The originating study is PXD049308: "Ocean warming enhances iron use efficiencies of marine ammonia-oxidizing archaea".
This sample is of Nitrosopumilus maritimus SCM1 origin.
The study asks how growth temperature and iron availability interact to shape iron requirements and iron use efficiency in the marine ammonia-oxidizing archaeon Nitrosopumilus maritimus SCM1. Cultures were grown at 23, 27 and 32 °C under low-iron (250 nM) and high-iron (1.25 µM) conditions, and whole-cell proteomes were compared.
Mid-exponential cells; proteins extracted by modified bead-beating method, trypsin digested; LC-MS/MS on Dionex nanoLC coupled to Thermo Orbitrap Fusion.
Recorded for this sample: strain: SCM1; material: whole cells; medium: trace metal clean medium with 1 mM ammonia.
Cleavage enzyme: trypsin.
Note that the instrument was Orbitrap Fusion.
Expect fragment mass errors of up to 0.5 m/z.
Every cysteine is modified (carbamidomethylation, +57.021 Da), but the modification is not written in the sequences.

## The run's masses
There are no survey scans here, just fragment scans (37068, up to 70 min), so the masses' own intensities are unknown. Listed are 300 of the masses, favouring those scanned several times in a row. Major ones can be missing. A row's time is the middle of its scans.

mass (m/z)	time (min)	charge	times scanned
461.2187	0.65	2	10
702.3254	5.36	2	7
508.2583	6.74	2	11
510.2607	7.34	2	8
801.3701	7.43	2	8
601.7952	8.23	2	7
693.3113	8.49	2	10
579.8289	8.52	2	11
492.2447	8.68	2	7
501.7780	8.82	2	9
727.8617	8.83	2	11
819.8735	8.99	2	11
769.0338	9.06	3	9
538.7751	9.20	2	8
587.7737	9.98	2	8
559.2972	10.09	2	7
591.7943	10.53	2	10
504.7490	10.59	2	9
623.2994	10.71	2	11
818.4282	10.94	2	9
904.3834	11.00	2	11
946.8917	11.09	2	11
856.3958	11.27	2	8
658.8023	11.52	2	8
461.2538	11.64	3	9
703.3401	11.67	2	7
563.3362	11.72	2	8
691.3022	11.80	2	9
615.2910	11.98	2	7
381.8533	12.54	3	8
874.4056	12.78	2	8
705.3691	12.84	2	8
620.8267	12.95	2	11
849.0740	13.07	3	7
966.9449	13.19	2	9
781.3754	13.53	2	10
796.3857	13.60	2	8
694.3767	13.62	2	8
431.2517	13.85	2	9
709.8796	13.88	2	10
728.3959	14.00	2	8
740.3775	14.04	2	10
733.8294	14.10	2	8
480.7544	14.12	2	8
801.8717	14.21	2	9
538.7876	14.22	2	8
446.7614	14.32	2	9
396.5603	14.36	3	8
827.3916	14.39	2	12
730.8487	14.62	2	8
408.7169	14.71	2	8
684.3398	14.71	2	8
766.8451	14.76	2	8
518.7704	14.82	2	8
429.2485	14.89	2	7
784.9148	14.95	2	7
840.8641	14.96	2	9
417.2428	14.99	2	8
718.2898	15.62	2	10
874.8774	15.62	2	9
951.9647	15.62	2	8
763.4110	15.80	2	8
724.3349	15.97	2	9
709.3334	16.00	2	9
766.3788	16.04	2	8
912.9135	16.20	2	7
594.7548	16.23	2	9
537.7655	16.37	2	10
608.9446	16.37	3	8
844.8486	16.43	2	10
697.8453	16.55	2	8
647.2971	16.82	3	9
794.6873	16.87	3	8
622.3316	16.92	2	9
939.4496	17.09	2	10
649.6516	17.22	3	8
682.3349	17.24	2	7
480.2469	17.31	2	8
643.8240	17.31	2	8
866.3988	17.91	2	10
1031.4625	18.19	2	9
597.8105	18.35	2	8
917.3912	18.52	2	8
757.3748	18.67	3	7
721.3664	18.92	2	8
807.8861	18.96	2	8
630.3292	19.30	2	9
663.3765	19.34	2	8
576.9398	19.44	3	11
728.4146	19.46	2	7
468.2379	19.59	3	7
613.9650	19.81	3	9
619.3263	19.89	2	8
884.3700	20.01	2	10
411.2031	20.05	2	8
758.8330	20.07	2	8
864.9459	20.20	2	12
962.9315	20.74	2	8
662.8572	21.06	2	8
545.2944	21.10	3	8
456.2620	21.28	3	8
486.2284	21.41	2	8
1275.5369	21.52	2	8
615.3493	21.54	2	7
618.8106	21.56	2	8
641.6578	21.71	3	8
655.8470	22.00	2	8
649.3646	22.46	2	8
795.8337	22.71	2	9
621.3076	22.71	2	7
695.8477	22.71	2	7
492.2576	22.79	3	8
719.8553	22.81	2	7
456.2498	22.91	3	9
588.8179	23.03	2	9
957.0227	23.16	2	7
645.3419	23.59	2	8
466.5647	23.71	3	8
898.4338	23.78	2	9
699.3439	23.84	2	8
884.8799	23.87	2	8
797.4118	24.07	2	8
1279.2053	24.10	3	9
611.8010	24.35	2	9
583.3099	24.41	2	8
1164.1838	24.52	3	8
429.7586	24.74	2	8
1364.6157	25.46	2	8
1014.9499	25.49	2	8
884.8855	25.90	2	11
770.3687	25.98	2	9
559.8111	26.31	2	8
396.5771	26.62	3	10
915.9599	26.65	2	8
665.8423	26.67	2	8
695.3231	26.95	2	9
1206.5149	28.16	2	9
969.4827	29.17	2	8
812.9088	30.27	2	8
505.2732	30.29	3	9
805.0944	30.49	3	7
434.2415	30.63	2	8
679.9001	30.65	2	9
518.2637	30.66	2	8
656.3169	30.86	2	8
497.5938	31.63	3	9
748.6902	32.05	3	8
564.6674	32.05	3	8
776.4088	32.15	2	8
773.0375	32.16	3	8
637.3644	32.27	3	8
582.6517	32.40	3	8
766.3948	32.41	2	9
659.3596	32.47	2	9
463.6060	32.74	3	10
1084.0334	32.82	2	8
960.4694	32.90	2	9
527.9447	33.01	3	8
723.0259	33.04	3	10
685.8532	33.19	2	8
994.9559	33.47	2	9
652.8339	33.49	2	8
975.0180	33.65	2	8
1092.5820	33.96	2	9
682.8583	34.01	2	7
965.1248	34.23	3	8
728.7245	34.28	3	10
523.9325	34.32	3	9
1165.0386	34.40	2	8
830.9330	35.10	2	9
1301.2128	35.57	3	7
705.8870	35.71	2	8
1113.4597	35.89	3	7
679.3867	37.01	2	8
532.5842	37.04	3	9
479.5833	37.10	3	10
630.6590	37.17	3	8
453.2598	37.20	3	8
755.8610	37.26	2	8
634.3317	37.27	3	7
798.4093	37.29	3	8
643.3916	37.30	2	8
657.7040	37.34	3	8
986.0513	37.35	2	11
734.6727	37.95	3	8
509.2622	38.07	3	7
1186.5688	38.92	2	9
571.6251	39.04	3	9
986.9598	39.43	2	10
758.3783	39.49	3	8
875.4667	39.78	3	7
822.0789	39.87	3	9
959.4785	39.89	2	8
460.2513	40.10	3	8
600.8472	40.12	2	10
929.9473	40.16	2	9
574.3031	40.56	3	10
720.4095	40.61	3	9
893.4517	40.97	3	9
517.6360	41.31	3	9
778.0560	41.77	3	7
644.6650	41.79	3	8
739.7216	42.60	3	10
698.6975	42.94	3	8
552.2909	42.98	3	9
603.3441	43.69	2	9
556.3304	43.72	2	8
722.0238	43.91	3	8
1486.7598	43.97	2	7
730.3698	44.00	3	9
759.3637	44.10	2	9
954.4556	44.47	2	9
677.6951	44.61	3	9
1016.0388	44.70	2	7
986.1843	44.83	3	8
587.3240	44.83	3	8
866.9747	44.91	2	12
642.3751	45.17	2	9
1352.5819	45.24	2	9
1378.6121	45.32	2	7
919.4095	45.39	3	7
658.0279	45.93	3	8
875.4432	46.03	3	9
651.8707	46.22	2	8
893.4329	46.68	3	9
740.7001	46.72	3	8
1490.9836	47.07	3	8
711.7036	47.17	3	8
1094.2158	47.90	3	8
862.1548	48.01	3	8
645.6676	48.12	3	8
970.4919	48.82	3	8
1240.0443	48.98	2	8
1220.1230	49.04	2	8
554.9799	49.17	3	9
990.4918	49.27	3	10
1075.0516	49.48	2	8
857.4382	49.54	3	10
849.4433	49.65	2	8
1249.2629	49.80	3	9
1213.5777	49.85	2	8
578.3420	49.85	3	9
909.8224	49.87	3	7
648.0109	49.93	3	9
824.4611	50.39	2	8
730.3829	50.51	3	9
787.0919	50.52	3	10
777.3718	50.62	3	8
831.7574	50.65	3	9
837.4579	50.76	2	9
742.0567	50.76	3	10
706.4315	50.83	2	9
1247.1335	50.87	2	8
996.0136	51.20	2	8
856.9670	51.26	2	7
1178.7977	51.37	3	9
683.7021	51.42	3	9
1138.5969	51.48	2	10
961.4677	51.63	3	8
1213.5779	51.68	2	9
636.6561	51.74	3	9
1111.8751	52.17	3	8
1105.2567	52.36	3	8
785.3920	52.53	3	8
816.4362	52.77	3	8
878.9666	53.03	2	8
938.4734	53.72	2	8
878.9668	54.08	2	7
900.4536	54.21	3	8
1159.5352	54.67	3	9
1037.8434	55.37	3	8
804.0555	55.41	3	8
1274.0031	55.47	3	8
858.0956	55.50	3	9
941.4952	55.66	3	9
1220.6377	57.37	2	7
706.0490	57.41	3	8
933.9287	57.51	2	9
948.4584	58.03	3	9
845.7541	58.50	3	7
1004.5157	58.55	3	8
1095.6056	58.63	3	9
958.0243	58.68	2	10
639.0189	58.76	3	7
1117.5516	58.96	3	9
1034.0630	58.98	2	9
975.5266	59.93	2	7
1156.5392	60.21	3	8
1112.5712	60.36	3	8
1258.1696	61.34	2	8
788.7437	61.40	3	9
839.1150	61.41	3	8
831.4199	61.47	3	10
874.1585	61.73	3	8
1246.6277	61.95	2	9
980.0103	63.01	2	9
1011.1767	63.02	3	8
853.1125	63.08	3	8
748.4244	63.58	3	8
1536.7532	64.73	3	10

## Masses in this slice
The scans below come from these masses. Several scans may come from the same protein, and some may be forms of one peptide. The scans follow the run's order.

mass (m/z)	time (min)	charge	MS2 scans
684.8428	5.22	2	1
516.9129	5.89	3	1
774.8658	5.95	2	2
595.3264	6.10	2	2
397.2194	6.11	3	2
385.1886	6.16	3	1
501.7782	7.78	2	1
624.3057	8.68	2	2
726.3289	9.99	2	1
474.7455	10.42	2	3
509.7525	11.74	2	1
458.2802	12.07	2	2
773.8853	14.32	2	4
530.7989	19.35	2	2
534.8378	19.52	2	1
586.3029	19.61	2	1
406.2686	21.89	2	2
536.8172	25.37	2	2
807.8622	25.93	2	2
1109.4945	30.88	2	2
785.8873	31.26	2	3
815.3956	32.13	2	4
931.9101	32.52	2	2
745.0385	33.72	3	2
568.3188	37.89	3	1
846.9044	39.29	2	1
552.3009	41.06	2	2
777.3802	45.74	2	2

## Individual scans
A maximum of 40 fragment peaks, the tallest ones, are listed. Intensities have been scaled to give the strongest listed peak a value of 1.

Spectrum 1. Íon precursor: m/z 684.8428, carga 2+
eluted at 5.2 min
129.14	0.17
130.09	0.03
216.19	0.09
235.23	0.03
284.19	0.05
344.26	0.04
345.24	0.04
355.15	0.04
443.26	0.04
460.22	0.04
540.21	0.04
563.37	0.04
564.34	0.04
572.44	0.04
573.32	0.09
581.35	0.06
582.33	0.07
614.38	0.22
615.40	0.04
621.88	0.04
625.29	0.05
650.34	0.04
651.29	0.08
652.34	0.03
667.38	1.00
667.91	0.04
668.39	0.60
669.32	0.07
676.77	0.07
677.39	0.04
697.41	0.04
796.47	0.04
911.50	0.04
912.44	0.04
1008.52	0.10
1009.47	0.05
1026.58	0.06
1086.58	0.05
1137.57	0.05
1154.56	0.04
Putative peptide: SKQDDVDSPIHK [very likely]
Peaks accounted for: [(129.14, "y1-H2O"), (216.19, "b2"), (284.19, "y2"), (344.26, "b3"), (563.37, "y5-H2O"), (581.35, "y5"), (1008.52, "y9-NH3"), (1009.47, "y9-NH3 isotope")]

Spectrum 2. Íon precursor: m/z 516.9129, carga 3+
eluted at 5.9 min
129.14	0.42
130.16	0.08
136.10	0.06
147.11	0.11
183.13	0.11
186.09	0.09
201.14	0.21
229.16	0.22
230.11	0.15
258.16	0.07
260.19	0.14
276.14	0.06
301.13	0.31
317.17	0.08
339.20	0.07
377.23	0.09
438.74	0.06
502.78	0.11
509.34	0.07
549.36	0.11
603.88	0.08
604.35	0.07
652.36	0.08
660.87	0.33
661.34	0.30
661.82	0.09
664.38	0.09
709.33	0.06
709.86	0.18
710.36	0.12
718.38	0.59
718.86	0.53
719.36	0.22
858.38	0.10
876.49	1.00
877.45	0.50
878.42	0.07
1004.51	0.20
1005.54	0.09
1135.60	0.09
Putative peptide: IDNAMKPDDTATEK [near certain]
Peaks accounted for: [(129.14, "y1-H2O"), (147.11, "y1"), (201.14, "a2"), (229.16, "b2"), (258.16, "y2-H2O"), (276.14, "y2"), (377.23, "y3"), (438.74, "y8++"), (502.78, "y9++"), (549.36, "y5"), (603.88, "y11++"), (660.87, "y12++"), (664.38, "y6"), (709.33, "y13-H2O++"), (718.38, "y13++"), (858.38, "y8-H2O"), (876.49, "y8"), (877.45, "y8 isotope"), (1004.51, "y9"), (1005.54, "y9 isotope"), (1135.60, "y10")]

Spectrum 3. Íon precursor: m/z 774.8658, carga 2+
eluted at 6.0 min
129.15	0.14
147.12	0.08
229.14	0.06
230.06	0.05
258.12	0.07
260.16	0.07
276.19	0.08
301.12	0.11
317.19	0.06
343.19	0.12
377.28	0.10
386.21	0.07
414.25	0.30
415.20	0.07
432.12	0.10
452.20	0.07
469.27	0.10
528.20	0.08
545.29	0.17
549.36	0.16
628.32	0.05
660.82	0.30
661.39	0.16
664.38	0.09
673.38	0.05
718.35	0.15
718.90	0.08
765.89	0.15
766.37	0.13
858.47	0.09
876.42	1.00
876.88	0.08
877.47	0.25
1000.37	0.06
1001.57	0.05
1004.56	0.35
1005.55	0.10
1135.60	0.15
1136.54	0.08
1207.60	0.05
The same neutral mass as scan 2, in a different charge state and at about the same time. Shared peaks include that scan's y3, y5, y6, y8, y9, y10, y12++ and y13++.
Putative peptide: IDNAMKPDDTATEK [near certain]
Peaks accounted for: [(129.15, "y1-H2O"), (147.12, "y1"), (229.14, "b2"), (258.12, "y2-H2O"), (276.19, "y2"), (343.19, "b3"), (377.28, "y3"), (386.21, "a4"), (414.25, "b4"), (415.20, "b4 isotope"), (528.20, "b5-NH3"), (545.29, "b5"), (549.36, "y5"), (660.82, "y12++"), (664.38, "y6"), (673.38, "b6"), (718.35, "y13++"), (765.89, "p-H2O++"), (858.47, "y8-H2O"), (876.42, "y8"), (1000.37, "b9"), (1004.56, "y9"), (1005.55, "y9 isotope"), (1135.60, "y10"), (1136.54, "y10 isotope")]

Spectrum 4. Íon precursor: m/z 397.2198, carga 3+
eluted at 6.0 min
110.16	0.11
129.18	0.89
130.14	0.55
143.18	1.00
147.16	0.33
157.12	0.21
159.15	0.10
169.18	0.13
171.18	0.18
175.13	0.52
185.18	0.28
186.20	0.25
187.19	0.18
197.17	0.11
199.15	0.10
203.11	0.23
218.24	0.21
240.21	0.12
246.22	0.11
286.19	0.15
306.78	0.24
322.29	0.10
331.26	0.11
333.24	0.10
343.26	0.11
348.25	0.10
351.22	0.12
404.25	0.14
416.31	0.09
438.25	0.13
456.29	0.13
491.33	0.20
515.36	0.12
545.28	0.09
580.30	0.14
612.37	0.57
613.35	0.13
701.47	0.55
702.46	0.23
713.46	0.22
Putative peptide: DSTGKPLSASVK [near certain]
Peaks accounted for: [(129.18, "y1-H2O"), (147.16, "y1"), (175.13, "a2"), (203.11, "b2"), (246.22, "y2"), (286.19, "b3-H2O"), (333.24, "y3"), (351.22, "y7++"), (404.25, "y4"), (491.33, "y5"), (701.47, "y7"), (702.46, "y7 isotope")]

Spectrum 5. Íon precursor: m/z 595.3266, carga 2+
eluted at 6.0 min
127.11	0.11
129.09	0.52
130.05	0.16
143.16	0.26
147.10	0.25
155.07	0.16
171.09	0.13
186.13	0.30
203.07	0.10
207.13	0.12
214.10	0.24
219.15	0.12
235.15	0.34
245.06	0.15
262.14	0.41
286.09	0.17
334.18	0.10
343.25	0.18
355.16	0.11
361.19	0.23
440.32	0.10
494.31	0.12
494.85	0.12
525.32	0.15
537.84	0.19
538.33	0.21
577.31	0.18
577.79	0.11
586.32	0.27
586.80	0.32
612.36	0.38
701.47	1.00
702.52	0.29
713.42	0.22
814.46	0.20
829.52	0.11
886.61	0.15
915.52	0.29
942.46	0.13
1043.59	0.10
Same neutral mass as scan 4, in a different charge state and at about the same time. Shared peaks include scan 4's b2, y1 and y7.
Putative peptide: DSTGKPLSASVK [near certain]
Peaks accounted for: [(129.09, "y1-H2O"), (147.10, "y1"), (203.07, "b2"), (286.09, "b3-H2O"), (343.25, "b4-H2O"), (361.19, "b4"), (494.31, "y10++"), (537.84, "y11++"), (701.47, "y7"), (702.52, "y7 isotope"), (829.52, "y8"), (886.61, "y9"), (1043.59, "b11")]

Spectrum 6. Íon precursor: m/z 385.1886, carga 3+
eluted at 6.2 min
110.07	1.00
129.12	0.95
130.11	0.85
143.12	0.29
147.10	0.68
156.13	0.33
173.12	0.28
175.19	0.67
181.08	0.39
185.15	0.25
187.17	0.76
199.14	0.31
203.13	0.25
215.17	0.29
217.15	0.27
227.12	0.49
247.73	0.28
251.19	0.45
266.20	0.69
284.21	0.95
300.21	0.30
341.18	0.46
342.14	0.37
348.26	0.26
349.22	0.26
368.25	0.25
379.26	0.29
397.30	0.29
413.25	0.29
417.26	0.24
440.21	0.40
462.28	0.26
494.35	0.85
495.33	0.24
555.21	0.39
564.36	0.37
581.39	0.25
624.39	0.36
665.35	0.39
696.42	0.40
Putative peptide: QDDVDSPIHK [near certain]
Peaks accounted for: [(110.07, "imm(H)"), (129.12, "y1-H2O"), (147.10, "y1"), (247.73, "y4++"), (266.20, "y2-H2O or y7+++"), (284.21, "y2"), (341.18, "b3-H2O"), (397.30, "y3"), (440.21, "b4-H2O"), (494.35, "y4"), (495.33, "y4 isotope"), (581.39, "y5"), (696.42, "y6")]

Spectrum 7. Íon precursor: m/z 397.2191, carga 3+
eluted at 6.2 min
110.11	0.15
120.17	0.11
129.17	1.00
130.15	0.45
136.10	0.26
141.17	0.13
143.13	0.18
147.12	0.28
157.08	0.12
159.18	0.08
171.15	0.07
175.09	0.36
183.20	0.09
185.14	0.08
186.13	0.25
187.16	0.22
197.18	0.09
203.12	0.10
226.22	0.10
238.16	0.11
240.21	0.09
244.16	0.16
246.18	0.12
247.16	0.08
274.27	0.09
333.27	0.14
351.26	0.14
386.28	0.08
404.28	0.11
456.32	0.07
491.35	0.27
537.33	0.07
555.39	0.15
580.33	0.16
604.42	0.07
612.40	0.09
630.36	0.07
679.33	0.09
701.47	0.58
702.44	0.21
Same precursor as scan 4 and at about the same time. The peaks in common include scan 4's b2, y1, y2, y3, y4, y5, y7 and y7++.
Putative peptide: DSTGKPLSASVK [near certain]
Peaks accounted for: [(129.17, "y1-H2O"), (147.12, "y1"), (175.09, "a2"), (185.14, "b2-H2O"), (203.12, "b2"), (246.18, "y2"), (333.27, "y3"), (351.26, "y7++"), (386.28, "y4-H2O"), (404.28, "y4"), (491.35, "y5"), (604.42, "y6"), (701.47, "y7"), (702.44, "y7 isotope")]

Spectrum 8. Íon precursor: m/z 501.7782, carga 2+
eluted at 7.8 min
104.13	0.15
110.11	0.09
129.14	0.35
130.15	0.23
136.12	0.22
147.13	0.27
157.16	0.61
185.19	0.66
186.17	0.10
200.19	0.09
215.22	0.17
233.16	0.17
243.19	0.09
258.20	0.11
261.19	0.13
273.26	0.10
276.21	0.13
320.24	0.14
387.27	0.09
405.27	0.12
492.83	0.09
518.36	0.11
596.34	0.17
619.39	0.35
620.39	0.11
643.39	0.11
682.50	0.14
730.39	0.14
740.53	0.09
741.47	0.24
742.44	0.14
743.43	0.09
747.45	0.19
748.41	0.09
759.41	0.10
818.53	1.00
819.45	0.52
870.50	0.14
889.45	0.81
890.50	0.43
Putative peptide: IAAQTLEEK [near certain]
Peaks accounted for: [(129.14, "y1-H2O"), (147.13, "y1"), (157.16, "a2"), (185.19, "b2"), (258.20, "y2-H2O"), (276.21, "y2"), (387.27, "y3-H2O"), (405.27, "y3"), (492.83, "p-H2O++"), (518.36, "y4"), (619.39, "y5"), (620.39, "y5 isotope"), (730.39, "y6-NH3"), (747.45, "y6"), (748.41, "y6 isotope"), (818.53, "y7"), (819.45, "y7 isotope"), (889.45, "y8"), (890.50, "y8 isotope")]

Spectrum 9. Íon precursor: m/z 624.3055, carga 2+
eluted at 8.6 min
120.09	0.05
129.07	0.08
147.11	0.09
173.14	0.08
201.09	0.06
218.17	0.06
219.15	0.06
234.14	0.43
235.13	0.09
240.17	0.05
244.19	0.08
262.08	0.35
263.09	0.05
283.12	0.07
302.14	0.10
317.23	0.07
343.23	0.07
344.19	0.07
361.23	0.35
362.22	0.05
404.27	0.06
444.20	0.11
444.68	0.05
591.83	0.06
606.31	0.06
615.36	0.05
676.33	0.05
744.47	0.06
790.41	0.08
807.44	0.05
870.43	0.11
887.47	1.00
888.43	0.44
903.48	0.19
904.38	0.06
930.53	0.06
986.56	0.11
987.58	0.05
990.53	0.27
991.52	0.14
Putative peptide: NFVPNGAENSAK [near certain]
Peaks accounted for: [(120.09, "imm(F)"), (129.07, "y1-H2O"), (147.11, "y1"), (201.09, "y2-NH3"), (218.17, "y2"), (234.14, "a2"), (244.19, "b2-H2O"), (262.08, "b2"), (343.23, "b3-H2O"), (344.19, "b3-NH3"), (361.23, "b3"), (362.22, "b3 isotope"), (444.20, "y9++"), (615.36, "p-H2O++"), (676.33, "y7"), (790.41, "y8"), (870.43, "y9-NH3"), (887.47, "y9"), (888.43, "y9 isotope"), (986.56, "y10"), (987.58, "y10 isotope")]

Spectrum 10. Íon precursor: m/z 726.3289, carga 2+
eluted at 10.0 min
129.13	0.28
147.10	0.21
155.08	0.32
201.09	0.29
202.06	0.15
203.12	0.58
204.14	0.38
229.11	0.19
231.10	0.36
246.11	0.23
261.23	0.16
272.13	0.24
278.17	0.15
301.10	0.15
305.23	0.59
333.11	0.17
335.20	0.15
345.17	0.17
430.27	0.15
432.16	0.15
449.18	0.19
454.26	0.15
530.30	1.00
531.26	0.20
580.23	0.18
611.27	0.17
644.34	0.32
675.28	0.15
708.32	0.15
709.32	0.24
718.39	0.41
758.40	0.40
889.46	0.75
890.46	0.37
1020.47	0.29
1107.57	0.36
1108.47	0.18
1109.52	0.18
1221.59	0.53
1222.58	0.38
Putative peptide: VMNSMMNNPQTGK [near certain]
Peaks accounted for: [(129.13, "y1-H2O"), (147.10, "y1"), (203.12, "a2"), (231.10, "b2"), (305.23, "y3"), (345.17, "b3"), (432.16, "b4"), (530.30, "y5"), (531.26, "y5 isotope"), (611.27, "y11++"), (644.34, "y6"), (758.40, "y7"), (889.46, "y8"), (890.46, "y8 isotope"), (1020.47, "y9"), (1107.57, "y10"), (1108.47, "y10 isotope"), (1221.59, "y11"), (1222.58, "y11 isotope")]

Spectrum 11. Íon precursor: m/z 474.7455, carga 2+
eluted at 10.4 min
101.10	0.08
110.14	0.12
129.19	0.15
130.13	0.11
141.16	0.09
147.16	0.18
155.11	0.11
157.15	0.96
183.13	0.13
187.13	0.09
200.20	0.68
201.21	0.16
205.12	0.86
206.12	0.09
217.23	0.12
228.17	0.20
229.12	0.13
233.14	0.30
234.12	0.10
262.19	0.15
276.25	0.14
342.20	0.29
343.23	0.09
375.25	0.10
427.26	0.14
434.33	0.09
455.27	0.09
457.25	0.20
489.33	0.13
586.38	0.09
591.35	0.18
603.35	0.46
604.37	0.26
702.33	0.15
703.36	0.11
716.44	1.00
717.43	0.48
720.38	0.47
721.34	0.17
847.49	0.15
Putative peptide: TMINNIDK [near certain]
Peaks accounted for: [(129.19, "y1-H2O"), (147.16, "y1"), (205.12, "a2"), (233.14, "b2"), (262.19, "y2"), (375.25, "y3"), (489.33, "y4"), (603.35, "y5"), (716.44, "y6"), (717.43, "y6 isotope"), (847.49, "y7")]

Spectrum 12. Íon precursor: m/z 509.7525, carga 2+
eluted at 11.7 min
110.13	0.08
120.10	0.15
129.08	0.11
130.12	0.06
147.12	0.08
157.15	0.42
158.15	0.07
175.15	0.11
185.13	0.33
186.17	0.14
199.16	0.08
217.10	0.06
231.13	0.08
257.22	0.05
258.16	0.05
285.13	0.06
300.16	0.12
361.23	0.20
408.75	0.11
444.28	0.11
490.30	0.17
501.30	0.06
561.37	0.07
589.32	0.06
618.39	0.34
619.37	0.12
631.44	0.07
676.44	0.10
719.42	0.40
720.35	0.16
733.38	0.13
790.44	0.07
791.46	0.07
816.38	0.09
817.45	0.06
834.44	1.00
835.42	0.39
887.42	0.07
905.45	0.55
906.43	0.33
Putative peptide: IADTGAEWR [near certain]
Peaks accounted for: [(157.15, "a2"), (175.15, "y1"), (185.13, "b2"), (300.16, "b3"), (361.23, "y2"), (408.75, "y7-H2O++"), (444.28, "y8-H2O++"), (490.30, "y3"), (561.37, "y4"), (618.39, "y5"), (619.37, "y5 isotope"), (719.42, "y6"), (720.35, "y6 isotope"), (816.38, "y7-H2O or a8"), (834.44, "y7"), (835.42, "y7 isotope"), (887.42, "y8-H2O"), (905.45, "y8"), (906.43, "y8 isotope")]

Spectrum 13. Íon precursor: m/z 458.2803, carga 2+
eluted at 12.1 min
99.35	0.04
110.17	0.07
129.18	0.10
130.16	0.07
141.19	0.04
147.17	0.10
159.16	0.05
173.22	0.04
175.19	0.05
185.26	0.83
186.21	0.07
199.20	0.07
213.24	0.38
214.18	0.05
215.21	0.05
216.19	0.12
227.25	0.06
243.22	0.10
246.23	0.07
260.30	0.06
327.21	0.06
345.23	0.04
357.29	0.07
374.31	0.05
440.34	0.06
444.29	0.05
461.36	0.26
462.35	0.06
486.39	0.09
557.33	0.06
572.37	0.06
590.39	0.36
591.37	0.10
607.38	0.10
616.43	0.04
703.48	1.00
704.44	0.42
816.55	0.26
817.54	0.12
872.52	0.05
Putative peptide: VLLESQVK [near certain]
Peaks accounted for: [(129.18, "y1-H2O"), (147.17, "y1"), (185.26, "a2"), (213.24, "b2"), (246.23, "y2"), (357.29, "y3-NH3"), (374.31, "y3"), (444.29, "y4-NH3"), (461.36, "y4"), (462.35, "y4 isotope"), (572.37, "y5-H2O"), (590.39, "y5"), (591.37, "y5 isotope"), (703.48, "y6"), (704.44, "y6 isotope"), (816.55, "y7"), (817.54, "y7 isotope")]

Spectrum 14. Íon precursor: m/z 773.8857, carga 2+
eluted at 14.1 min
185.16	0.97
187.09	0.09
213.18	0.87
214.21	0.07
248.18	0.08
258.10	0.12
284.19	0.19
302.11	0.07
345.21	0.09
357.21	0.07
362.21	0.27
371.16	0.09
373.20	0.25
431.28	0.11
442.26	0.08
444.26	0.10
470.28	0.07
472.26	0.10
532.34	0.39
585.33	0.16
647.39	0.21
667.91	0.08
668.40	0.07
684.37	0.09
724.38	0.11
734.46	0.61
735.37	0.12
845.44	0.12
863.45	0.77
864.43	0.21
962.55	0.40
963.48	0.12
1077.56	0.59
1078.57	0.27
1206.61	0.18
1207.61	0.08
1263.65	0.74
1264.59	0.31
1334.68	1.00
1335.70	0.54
Putative peptide: VLAGEDVESDGINTK [near certain]
Peaks accounted for: [(185.16, "a2"), (213.18, "b2"), (248.18, "y2"), (284.19, "b3"), (345.21, "y3-NH3"), (362.21, "y3"), (442.26, "a5"), (470.28, "b5"), (532.34, "y5"), (585.33, "b6"), (647.39, "y6"), (667.91, "y13++"), (684.37, "b7"), (724.38, "y14++"), (734.46, "y7"), (735.37, "y7 isotope"), (845.44, "y8-H2O"), (863.45, "y8"), (864.43, "y8 isotope"), (962.55, "y9"), (963.48, "y9 isotope"), (1077.56, "y10"), (1078.57, "y10 isotope"), (1206.61, "y11"), (1207.61, "y11 isotope"), (1263.65, "y12"), (1264.59, "y12 isotope"), (1334.68, "y13"), (1335.70, "y13 isotope")]

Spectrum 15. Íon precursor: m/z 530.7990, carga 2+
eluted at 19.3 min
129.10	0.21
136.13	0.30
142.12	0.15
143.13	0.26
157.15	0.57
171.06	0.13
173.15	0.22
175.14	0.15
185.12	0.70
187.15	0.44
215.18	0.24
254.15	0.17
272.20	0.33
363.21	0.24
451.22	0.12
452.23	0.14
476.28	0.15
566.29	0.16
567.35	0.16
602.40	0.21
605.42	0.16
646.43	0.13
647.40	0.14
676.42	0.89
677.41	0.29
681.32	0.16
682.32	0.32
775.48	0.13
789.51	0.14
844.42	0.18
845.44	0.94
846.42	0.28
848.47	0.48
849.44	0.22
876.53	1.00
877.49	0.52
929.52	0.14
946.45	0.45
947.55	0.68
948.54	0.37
Putative peptide: IASIAELSEK [near certain]
Peaks accounted for: [(129.10, "y1-H2O"), (157.15, "a2"), (185.12, "b2"), (254.15, "b3-H2O"), (272.20, "b3"), (363.21, "y3"), (476.28, "y4"), (605.42, "y5"), (676.42, "y6"), (677.41, "y6 isotope"), (789.51, "y7"), (876.53, "y8"), (877.49, "y8 isotope"), (929.52, "y9-H2O"), (947.55, "y9"), (948.54, "y9 isotope")]

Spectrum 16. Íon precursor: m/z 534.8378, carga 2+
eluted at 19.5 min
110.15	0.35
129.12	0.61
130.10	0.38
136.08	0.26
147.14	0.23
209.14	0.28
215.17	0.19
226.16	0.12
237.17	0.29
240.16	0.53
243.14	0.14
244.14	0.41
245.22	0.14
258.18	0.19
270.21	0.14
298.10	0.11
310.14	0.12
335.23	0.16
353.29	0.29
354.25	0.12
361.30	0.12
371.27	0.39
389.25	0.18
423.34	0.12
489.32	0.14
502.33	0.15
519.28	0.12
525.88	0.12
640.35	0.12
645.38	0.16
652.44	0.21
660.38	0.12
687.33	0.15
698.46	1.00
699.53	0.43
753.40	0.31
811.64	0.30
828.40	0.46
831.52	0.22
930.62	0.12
Putative peptide: EKIPVLLEK [very likely]; alternatively KEIPVLLEK [long shot]
The peaks leave doubt about the order of one residue pair.
Peaks accounted for (top candidate): [(129.12, "y1-H2O"), (147.14, "y1"), (240.16, "b2-H2O"), (258.18, "b2"), (353.29, "b3-H2O"), (371.27, "b3"), (389.25, "y3"), (502.33, "y4"), (525.88, "p-H2O++"), (652.44, "a6"), (698.46, "y6"), (699.53, "y6 isotope"), (811.64, "y7")]

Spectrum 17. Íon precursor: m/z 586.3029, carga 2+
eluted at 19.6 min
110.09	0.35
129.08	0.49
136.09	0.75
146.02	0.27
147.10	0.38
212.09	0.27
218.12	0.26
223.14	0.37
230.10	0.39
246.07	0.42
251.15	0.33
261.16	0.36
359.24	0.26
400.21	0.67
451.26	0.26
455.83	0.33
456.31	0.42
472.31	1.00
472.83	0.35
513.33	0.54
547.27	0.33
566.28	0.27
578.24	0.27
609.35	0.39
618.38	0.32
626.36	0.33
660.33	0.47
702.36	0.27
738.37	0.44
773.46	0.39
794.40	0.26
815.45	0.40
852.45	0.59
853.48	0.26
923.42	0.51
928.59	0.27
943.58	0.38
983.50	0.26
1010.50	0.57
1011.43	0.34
Putative peptide: NDPNIDSVIGK [very likely]
Peaks accounted for: [(129.08, "y1-H2O"), (147.10, "y1"), (212.09, "b2-H2O"), (230.10, "b2"), (578.24, "p-NH3++"), (618.38, "y6")]

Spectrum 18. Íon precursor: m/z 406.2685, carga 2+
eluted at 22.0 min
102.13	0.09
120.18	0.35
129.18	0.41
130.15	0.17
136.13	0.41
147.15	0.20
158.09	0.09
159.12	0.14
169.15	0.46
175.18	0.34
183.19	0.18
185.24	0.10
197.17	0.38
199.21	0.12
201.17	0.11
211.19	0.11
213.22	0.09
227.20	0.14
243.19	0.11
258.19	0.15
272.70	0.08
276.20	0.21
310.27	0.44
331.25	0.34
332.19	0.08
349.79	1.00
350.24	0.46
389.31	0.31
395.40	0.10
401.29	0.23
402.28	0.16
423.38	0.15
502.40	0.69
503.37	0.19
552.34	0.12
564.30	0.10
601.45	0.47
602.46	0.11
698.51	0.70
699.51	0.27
Relative to scan 16, this peptide measures about 257.14 Da lighter. Recurring here: scan 16's y1, y3, y4 and y6.
Putative peptide: IPVLLEK [near certain]
Peaks accounted for: [(129.18, "y1-H2O"), (147.15, "y1"), (183.19, "a2"), (211.19, "b2"), (258.19, "y2-H2O"), (276.20, "y2"), (310.27, "b3"), (349.79, "y6++"), (389.31, "y3"), (395.40, "a4"), (423.38, "b4"), (502.40, "y4"), (503.37, "y4 isotope"), (601.45, "y5"), (602.46, "y5 isotope"), (698.51, "y6"), (699.51, "y6 isotope")]

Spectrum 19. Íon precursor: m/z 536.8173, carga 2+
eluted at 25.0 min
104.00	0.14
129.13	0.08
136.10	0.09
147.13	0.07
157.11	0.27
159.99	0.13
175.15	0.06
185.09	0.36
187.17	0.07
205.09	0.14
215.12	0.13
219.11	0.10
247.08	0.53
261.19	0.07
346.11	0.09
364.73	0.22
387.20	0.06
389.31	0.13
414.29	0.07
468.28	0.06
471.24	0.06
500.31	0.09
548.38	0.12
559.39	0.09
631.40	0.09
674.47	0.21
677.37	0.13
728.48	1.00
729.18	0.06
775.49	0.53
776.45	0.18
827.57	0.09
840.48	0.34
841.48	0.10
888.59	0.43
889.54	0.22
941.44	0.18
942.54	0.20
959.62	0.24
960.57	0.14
Putative peptide: LALTDAVIEK [near certain]
Peaks accounted for: [(129.13, "y1-H2O"), (147.13, "y1"), (157.11, "a2"), (185.09, "b2"), (389.31, "y3"), (559.39, "y5"), (674.47, "y6"), (775.49, "y7"), (776.45, "y7 isotope"), (888.59, "y8"), (889.54, "y8 isotope"), (942.54, "y9-NH3"), (959.62, "y9"), (960.57, "y9 isotope")]

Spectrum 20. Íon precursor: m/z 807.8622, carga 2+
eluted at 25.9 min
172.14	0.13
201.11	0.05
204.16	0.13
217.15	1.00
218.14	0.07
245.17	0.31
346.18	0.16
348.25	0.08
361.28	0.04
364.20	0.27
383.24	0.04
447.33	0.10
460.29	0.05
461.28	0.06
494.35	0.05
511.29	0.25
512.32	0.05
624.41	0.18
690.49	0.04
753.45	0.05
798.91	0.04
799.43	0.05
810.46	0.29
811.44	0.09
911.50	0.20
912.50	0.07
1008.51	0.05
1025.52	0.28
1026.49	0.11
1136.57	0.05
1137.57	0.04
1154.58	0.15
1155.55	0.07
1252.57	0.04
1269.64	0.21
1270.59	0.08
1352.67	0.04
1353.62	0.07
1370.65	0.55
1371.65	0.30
Putative peptide: MITDENTGELFCGK [near certain]
Peaks accounted for: [(204.16, "y2"), (217.15, "a2"), (245.17, "b2"), (346.18, "b3 or y3-H2O"), (364.20, "y3"), (447.33, "y8-H2O++"), (461.28, "b4"), (494.35, "y4-NH3"), (511.29, "y4"), (512.32, "y4 isotope"), (624.41, "y5"), (753.45, "y6"), (798.91, "p-H2O++"), (810.46, "y7"), (811.44, "y7 isotope"), (911.50, "y8"), (912.50, "y8 isotope"), (1008.51, "y9-NH3"), (1025.52, "y9"), (1026.49, "y9 isotope"), (1136.57, "y10-H2O"), (1154.58, "y10"), (1155.55, "y10 isotope"), (1252.57, "y11-NH3"), (1269.64, "y11"), (1270.59, "y11 isotope"), (1352.67, "y12-H2O"), (1353.62, "y12-NH3"), (1370.65, "y12"), (1371.65, "y12 isotope")]

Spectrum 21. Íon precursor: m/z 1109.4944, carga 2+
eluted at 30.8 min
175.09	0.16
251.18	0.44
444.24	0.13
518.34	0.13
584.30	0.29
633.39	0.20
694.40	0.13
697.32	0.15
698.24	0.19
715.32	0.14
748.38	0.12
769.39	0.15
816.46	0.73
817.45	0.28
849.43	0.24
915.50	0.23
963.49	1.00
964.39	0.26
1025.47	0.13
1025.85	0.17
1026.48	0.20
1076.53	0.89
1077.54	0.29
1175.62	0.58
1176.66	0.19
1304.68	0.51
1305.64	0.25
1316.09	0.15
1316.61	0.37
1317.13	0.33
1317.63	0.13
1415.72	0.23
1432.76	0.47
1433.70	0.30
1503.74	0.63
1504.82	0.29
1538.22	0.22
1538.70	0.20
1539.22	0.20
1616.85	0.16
Putative peptide: ENNEDLAQEVINTDDEVDR [near certain]
Peaks accounted for: [(175.09, "y1"), (518.34, "y4"), (584.30, "b5-H2O"), (633.39, "y5"), (697.32, "b6-H2O"), (698.24, "b6-NH3"), (715.32, "b6"), (748.38, "y6"), (769.39, "b7-NH3"), (849.43, "y7"), (963.49, "y8"), (964.39, "y8 isotope"), (1025.47, "b9-H2O"), (1026.48, "b9-NH3"), (1076.53, "y9"), (1077.54, "y9 isotope"), (1175.62, "y10"), (1176.66, "y10 isotope"), (1304.68, "y11"), (1305.64, "y11 isotope"), (1415.72, "y12-NH3"), (1432.76, "y12"), (1433.70, "y12 isotope"), (1503.74, "y13"), (1504.82, "y13 isotope"), (1616.85, "y14")]

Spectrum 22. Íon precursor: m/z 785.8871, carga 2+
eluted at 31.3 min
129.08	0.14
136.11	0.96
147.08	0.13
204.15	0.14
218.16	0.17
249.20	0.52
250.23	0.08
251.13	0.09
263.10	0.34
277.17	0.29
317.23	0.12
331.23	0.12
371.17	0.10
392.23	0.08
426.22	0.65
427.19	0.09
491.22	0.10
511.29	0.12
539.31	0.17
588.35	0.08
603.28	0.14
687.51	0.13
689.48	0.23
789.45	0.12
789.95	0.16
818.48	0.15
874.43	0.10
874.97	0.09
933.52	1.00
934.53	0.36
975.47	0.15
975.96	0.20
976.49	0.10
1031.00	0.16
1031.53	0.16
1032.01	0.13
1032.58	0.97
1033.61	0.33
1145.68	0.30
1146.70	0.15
Putative peptide: FDYLVDETQEIAK [near certain]
Peaks accounted for: [(129.08, "y1-H2O"), (136.11, "imm(Y)"), (147.08, "y1"), (218.16, "y2"), (263.10, "b2"), (331.23, "y3"), (426.22, "b3"), (427.19, "b3 isotope"), (511.29, "a4"), (539.31, "b4"), (588.35, "y5"), (689.48, "y6"), (818.48, "y7"), (933.52, "y8"), (934.53, "y8 isotope"), (1032.58, "y9"), (1033.61, "y9 isotope"), (1145.68, "y10"), (1146.70, "y10 isotope")]

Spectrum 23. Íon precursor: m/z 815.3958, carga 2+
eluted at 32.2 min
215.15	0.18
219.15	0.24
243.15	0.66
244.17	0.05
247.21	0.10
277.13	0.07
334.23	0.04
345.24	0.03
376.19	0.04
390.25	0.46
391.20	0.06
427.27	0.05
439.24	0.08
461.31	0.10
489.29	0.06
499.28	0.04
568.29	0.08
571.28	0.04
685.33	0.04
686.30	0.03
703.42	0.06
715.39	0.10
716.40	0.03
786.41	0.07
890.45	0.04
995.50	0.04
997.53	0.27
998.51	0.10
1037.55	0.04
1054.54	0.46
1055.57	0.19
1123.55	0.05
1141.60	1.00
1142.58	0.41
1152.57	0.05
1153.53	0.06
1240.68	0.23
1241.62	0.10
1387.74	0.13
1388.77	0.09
Putative peptide: LEFVSGPNAFEYEK [near certain]
Peaks accounted for: [(215.15, "a2"), (243.15, "b2"), (390.25, "b3"), (391.20, "b3 isotope"), (439.24, "y3"), (461.31, "a4"), (489.29, "b4"), (499.28, "y8++"), (568.29, "y4"), (571.28, "y10++"), (685.33, "y12-H2O++"), (715.39, "y5"), (716.40, "y5 isotope"), (786.41, "y6"), (997.53, "y8"), (998.51, "y8 isotope"), (1037.55, "y9-NH3"), (1054.54, "y9"), (1055.57, "y9 isotope"), (1123.55, "y10-H2O"), (1141.60, "y10"), (1142.58, "y10 isotope"), (1240.68, "y11"), (1241.62, "y11 isotope"), (1387.74, "y12"), (1388.77, "y12 isotope")]

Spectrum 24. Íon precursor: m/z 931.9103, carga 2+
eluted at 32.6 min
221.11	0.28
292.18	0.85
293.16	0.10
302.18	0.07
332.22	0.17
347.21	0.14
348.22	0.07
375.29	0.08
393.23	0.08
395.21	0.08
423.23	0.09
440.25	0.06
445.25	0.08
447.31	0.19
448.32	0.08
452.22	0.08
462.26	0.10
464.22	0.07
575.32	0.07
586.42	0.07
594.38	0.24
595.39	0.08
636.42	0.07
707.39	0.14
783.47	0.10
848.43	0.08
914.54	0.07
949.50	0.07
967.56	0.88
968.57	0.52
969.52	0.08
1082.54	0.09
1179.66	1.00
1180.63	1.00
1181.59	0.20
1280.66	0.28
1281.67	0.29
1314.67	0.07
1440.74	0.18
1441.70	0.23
Putative peptide: YGAMCTPDPYLFDGQK [near certain]
Peaks accounted for: [(221.11, "b2"), (292.18, "b3"), (332.22, "y3"), (395.21, "a4"), (423.23, "b4"), (447.31, "y4"), (448.32, "y4 isotope"), (594.38, "y5"), (595.39, "y5 isotope"), (707.39, "y6"), (949.50, "y8-H2O"), (967.56, "y8"), (968.57, "y8 isotope"), (1082.54, "y9"), (1179.66, "y10"), (1280.66, "y11"), (1440.74, "y12")]

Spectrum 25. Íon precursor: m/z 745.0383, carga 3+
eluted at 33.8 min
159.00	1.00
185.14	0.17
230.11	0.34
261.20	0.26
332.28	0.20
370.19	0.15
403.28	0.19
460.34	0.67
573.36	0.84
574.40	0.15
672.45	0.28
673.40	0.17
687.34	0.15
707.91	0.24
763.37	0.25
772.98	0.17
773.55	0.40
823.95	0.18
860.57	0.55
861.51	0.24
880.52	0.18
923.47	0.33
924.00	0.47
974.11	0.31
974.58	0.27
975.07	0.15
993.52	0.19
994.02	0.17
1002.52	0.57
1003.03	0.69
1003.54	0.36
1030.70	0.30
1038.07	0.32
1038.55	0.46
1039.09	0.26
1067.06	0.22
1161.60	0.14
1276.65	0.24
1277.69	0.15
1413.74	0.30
Putative peptide: TGAGTSLTMHDMGLSTVIGAANK [near certain]
Peaks accounted for: [(159.00, "b2"), (230.11, "b3"), (261.20, "y2"), (332.28, "y3"), (370.19, "b5-H2O"), (403.28, "y4"), (460.34, "y5"), (573.36, "y6"), (574.40, "y6 isotope"), (672.45, "y7"), (687.34, "b14++"), (772.98, "y15++"), (773.55, "y8"), (860.57, "y9"), (861.51, "y9 isotope"), (923.47, "y18++"), (974.11, "y19++"), (993.52, "y20-H2O++"), (1002.52, "y20++"), (1030.70, "y11"), (1038.07, "y21++"), (1161.60, "y12"), (1276.65, "y13"), (1277.69, "y13 isotope"), (1413.74, "y14")]

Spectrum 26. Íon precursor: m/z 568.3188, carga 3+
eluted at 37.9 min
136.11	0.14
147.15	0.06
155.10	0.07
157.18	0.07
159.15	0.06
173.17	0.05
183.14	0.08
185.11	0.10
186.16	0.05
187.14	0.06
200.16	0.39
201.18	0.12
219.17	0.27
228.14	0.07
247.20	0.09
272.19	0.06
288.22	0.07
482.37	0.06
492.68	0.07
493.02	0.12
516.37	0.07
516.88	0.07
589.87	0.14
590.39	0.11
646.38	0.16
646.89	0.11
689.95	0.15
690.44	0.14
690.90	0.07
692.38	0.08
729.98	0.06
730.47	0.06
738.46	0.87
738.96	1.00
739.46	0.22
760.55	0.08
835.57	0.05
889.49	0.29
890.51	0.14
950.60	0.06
Putative peptide: NIPSLFITNQFRPR [near certain]
Peaks accounted for: [(157.18, "y1-H2O"), (200.16, "a2"), (228.14, "b2"), (272.19, "y2"), (288.22, "y4++"), (493.02, "y12+++"), (516.37, "y8++"), (589.87, "y9++"), (646.38, "y10++"), (689.95, "y11++"), (738.46, "y12++")]

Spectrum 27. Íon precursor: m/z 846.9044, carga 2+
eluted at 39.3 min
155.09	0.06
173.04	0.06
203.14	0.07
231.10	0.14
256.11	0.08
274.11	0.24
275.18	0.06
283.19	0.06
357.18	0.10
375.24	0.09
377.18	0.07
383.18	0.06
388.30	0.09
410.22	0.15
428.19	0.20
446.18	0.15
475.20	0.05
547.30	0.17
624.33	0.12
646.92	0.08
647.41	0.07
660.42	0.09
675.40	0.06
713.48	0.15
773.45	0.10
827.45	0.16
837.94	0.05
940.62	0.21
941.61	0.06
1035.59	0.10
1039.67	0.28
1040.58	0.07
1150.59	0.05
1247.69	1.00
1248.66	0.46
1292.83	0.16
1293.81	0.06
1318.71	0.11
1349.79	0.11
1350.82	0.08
Putative peptide: TGDTAPDFDLLGIDDK [near certain]
Peaks accounted for: [(256.11, "b3-H2O"), (274.11, "b3"), (357.18, "b4-H2O"), (375.24, "b4"), (377.18, "y3"), (428.19, "b5-H2O"), (446.18, "b5"), (547.30, "y5"), (624.33, "y11++"), (660.42, "y6"), (773.45, "y7"), (837.94, "p-H2O++"), (1035.59, "y9"), (1150.59, "y10"), (1247.69, "y11"), (1248.66, "y11 isotope"), (1318.71, "y12")]

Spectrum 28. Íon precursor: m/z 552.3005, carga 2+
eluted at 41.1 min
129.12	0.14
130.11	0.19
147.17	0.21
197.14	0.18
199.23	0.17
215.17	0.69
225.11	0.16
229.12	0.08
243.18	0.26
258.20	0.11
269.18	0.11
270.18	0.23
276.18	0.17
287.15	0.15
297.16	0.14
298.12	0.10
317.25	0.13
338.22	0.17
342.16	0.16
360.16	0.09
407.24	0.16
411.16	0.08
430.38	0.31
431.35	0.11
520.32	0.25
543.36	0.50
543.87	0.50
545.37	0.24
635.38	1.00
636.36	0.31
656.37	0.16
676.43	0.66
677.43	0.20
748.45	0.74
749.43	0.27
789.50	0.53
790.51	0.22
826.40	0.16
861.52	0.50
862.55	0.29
Putative peptide: QWIMDLGLK [near certain]
Peaks accounted for: [(129.12, "y1-H2O"), (130.11, "y1-NH3"), (147.17, "y1"), (243.18, "y2-NH3"), (287.15, "a2"), (297.16, "b2-H2O"), (317.25, "y3"), (411.16, "b3-NH3"), (430.38, "y4"), (431.35, "y4 isotope"), (543.36, "p-H2O++"), (545.37, "y5"), (656.37, "b5-H2O"), (676.43, "y6"), (677.43, "y6 isotope"), (789.50, "y7"), (790.51, "y7 isotope"), (826.40, "b7-H2O")]

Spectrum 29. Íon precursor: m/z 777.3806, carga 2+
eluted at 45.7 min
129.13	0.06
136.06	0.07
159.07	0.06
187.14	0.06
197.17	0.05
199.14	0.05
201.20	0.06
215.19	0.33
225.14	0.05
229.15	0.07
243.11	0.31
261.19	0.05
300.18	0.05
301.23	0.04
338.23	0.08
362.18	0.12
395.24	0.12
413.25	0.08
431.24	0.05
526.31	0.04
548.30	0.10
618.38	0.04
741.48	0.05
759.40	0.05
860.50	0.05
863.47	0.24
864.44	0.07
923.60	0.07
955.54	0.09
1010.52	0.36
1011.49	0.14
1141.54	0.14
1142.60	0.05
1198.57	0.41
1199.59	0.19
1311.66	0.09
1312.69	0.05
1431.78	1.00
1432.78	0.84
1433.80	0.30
Putative peptide: ELIGMFSPMWTNK [near certain]
Peaks accounted for: [(129.13, "y1-H2O"), (159.07, "imm(W)"), (215.19, "a2"), (225.14, "b2-H2O"), (243.11, "b2"), (261.19, "y2"), (338.23, "b3-H2O"), (362.18, "y3"), (395.24, "b4-H2O"), (413.25, "b4"), (526.31, "b5-H2O"), (548.30, "y4"), (759.40, "y6-NH3"), (863.47, "y7"), (864.44, "y7 isotope"), (1010.52, "y8"), (1011.49, "y8 isotope"), (1141.54, "y9"), (1142.60, "y9 isotope"), (1198.57, "y10"), (1199.59, "y10 isotope"), (1311.66, "y11"), (1312.69, "y11 isotope")]

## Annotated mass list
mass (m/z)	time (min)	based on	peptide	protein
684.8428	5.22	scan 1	SKQDDVDSPIHK	Cyclase family protein (A9A1S1)
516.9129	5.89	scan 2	IDNAMKPDDTATEK	Alkyl hydroperoxide reductase/ Thiol specific antioxidant/ Mal allergen (A9A4T8)
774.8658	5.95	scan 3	IDNAMKPDDTATEK	Alkyl hydroperoxide reductase/ Thiol specific antioxidant/ Mal allergen (A9A4T8)
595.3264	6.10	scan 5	DSTGKPLSASVK	tfb
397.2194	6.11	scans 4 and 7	DSTGKPLSASVK	tfb
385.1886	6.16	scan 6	QDDVDSPIHK	Cyclase family protein (A9A1S1)
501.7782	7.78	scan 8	IAAQTLEEK	Glycosyltransferase (A9A538)
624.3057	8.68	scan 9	NFVPNGAENSAK	Glycosyltransferase (A9A538)
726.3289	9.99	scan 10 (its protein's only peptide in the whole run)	VMNSMMNNPQTGK	Uncharacterized protein (A9A5P5) (rests on one peptide)
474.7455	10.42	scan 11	TMINNIDK	Alkyl hydroperoxide reductase/ Thiol specific antioxidant/ Mal allergen (A9A4T8)
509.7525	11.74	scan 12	IADTGAEWR	tfb
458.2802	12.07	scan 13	VLLESQVK	Alkyl hydroperoxide reductase/ Thiol specific antioxidant/ Mal allergen (A9A4T8)
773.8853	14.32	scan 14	VLAGEDVESDGINTK	alaS
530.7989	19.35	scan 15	IASIAELSEK	tfb
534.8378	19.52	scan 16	EKIPVLLEK	alaS
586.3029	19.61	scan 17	NDPNIDSVIGK	Glycosyltransferase (A9A538)
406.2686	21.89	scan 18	IPVLLEK	alaS
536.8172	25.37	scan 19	LALTDAVIEK	tfb
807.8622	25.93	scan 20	MITDENTGELFCGK	tfb
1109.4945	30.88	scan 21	ENNEDLAQEVINTDDEVDR	Phosphate uptake regulator, PhoU (A9A622)
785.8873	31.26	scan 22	FDYLVDETQEIAK	Alkyl hydroperoxide reductase/ Thiol specific antioxidant/ Mal allergen (A9A4T8)
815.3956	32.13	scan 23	LEFVSGPNAFEYEK	alaS
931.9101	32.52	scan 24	YGAMCTPDPYLFDGQK	Alkyl hydroperoxide reductase/ Thiol specific antioxidant/ Mal allergen (A9A4T8)
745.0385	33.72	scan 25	TGAGTSLTMHDMGLSTVIGAANK	tfb
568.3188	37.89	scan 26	NIPSLFITNQFRPR	Glycosyltransferase (A9A538)
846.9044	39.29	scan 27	TGDTAPDFDLLGIDDK	Alkyl hydroperoxide reductase/ Thiol specific antioxidant/ Mal allergen (A9A4T8)
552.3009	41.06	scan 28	QWIMDLGLK	Phosphate uptake regulator, PhoU (A9A622)
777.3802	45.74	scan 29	ELIGMFSPMWTNK	Uncharacterized protein (A9A280)

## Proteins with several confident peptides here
- Scans 1 and 6: 2 peptides of Cyclase family protein (Nmar_0142, A9A1S1). These scans cover residues 155-166 of its 214 residues.
- Scans 2, 3, 11, 13, 22, 24 and 27: 6 peptides of Alkyl hydroperoxide reductase/ Thiol specific antioxidant/ Mal allergen (Nmar_1496, A9A4T8). These scans cover residues 2-9, 12-27, 102-114, 116-131 and 139-160 of its 184 residues.
- Scans 4, 5, 7, 12, 15, 19, 20 and 25: 6 peptides of Transcription initiation factor IIB (tfb, A9A3F1). These scans cover residues 32-45, 54-62, 74-108, 145-154 and 235-244 of its 315 residues.
- Scans 8, 9, 17 and 26: 4 peptides of Glycosyltransferase (Nmar_0047, A9A538). These scans cover residues 132-145, 265-275 and 390-410 of its 411 residues.
- Scans 14, 16, 18 and 23: 4 peptides of Alanine--tRNA ligase (alaS, A9A565). These scans cover residues 720-733 and 765-788 of its 889 residues.
- Scans 21 and 28: 2 peptides of Phosphate uptake regulator, PhoU (Nmar_1604, A9A622). These scans cover residues 25-33 and 168-186 of its 348 residues.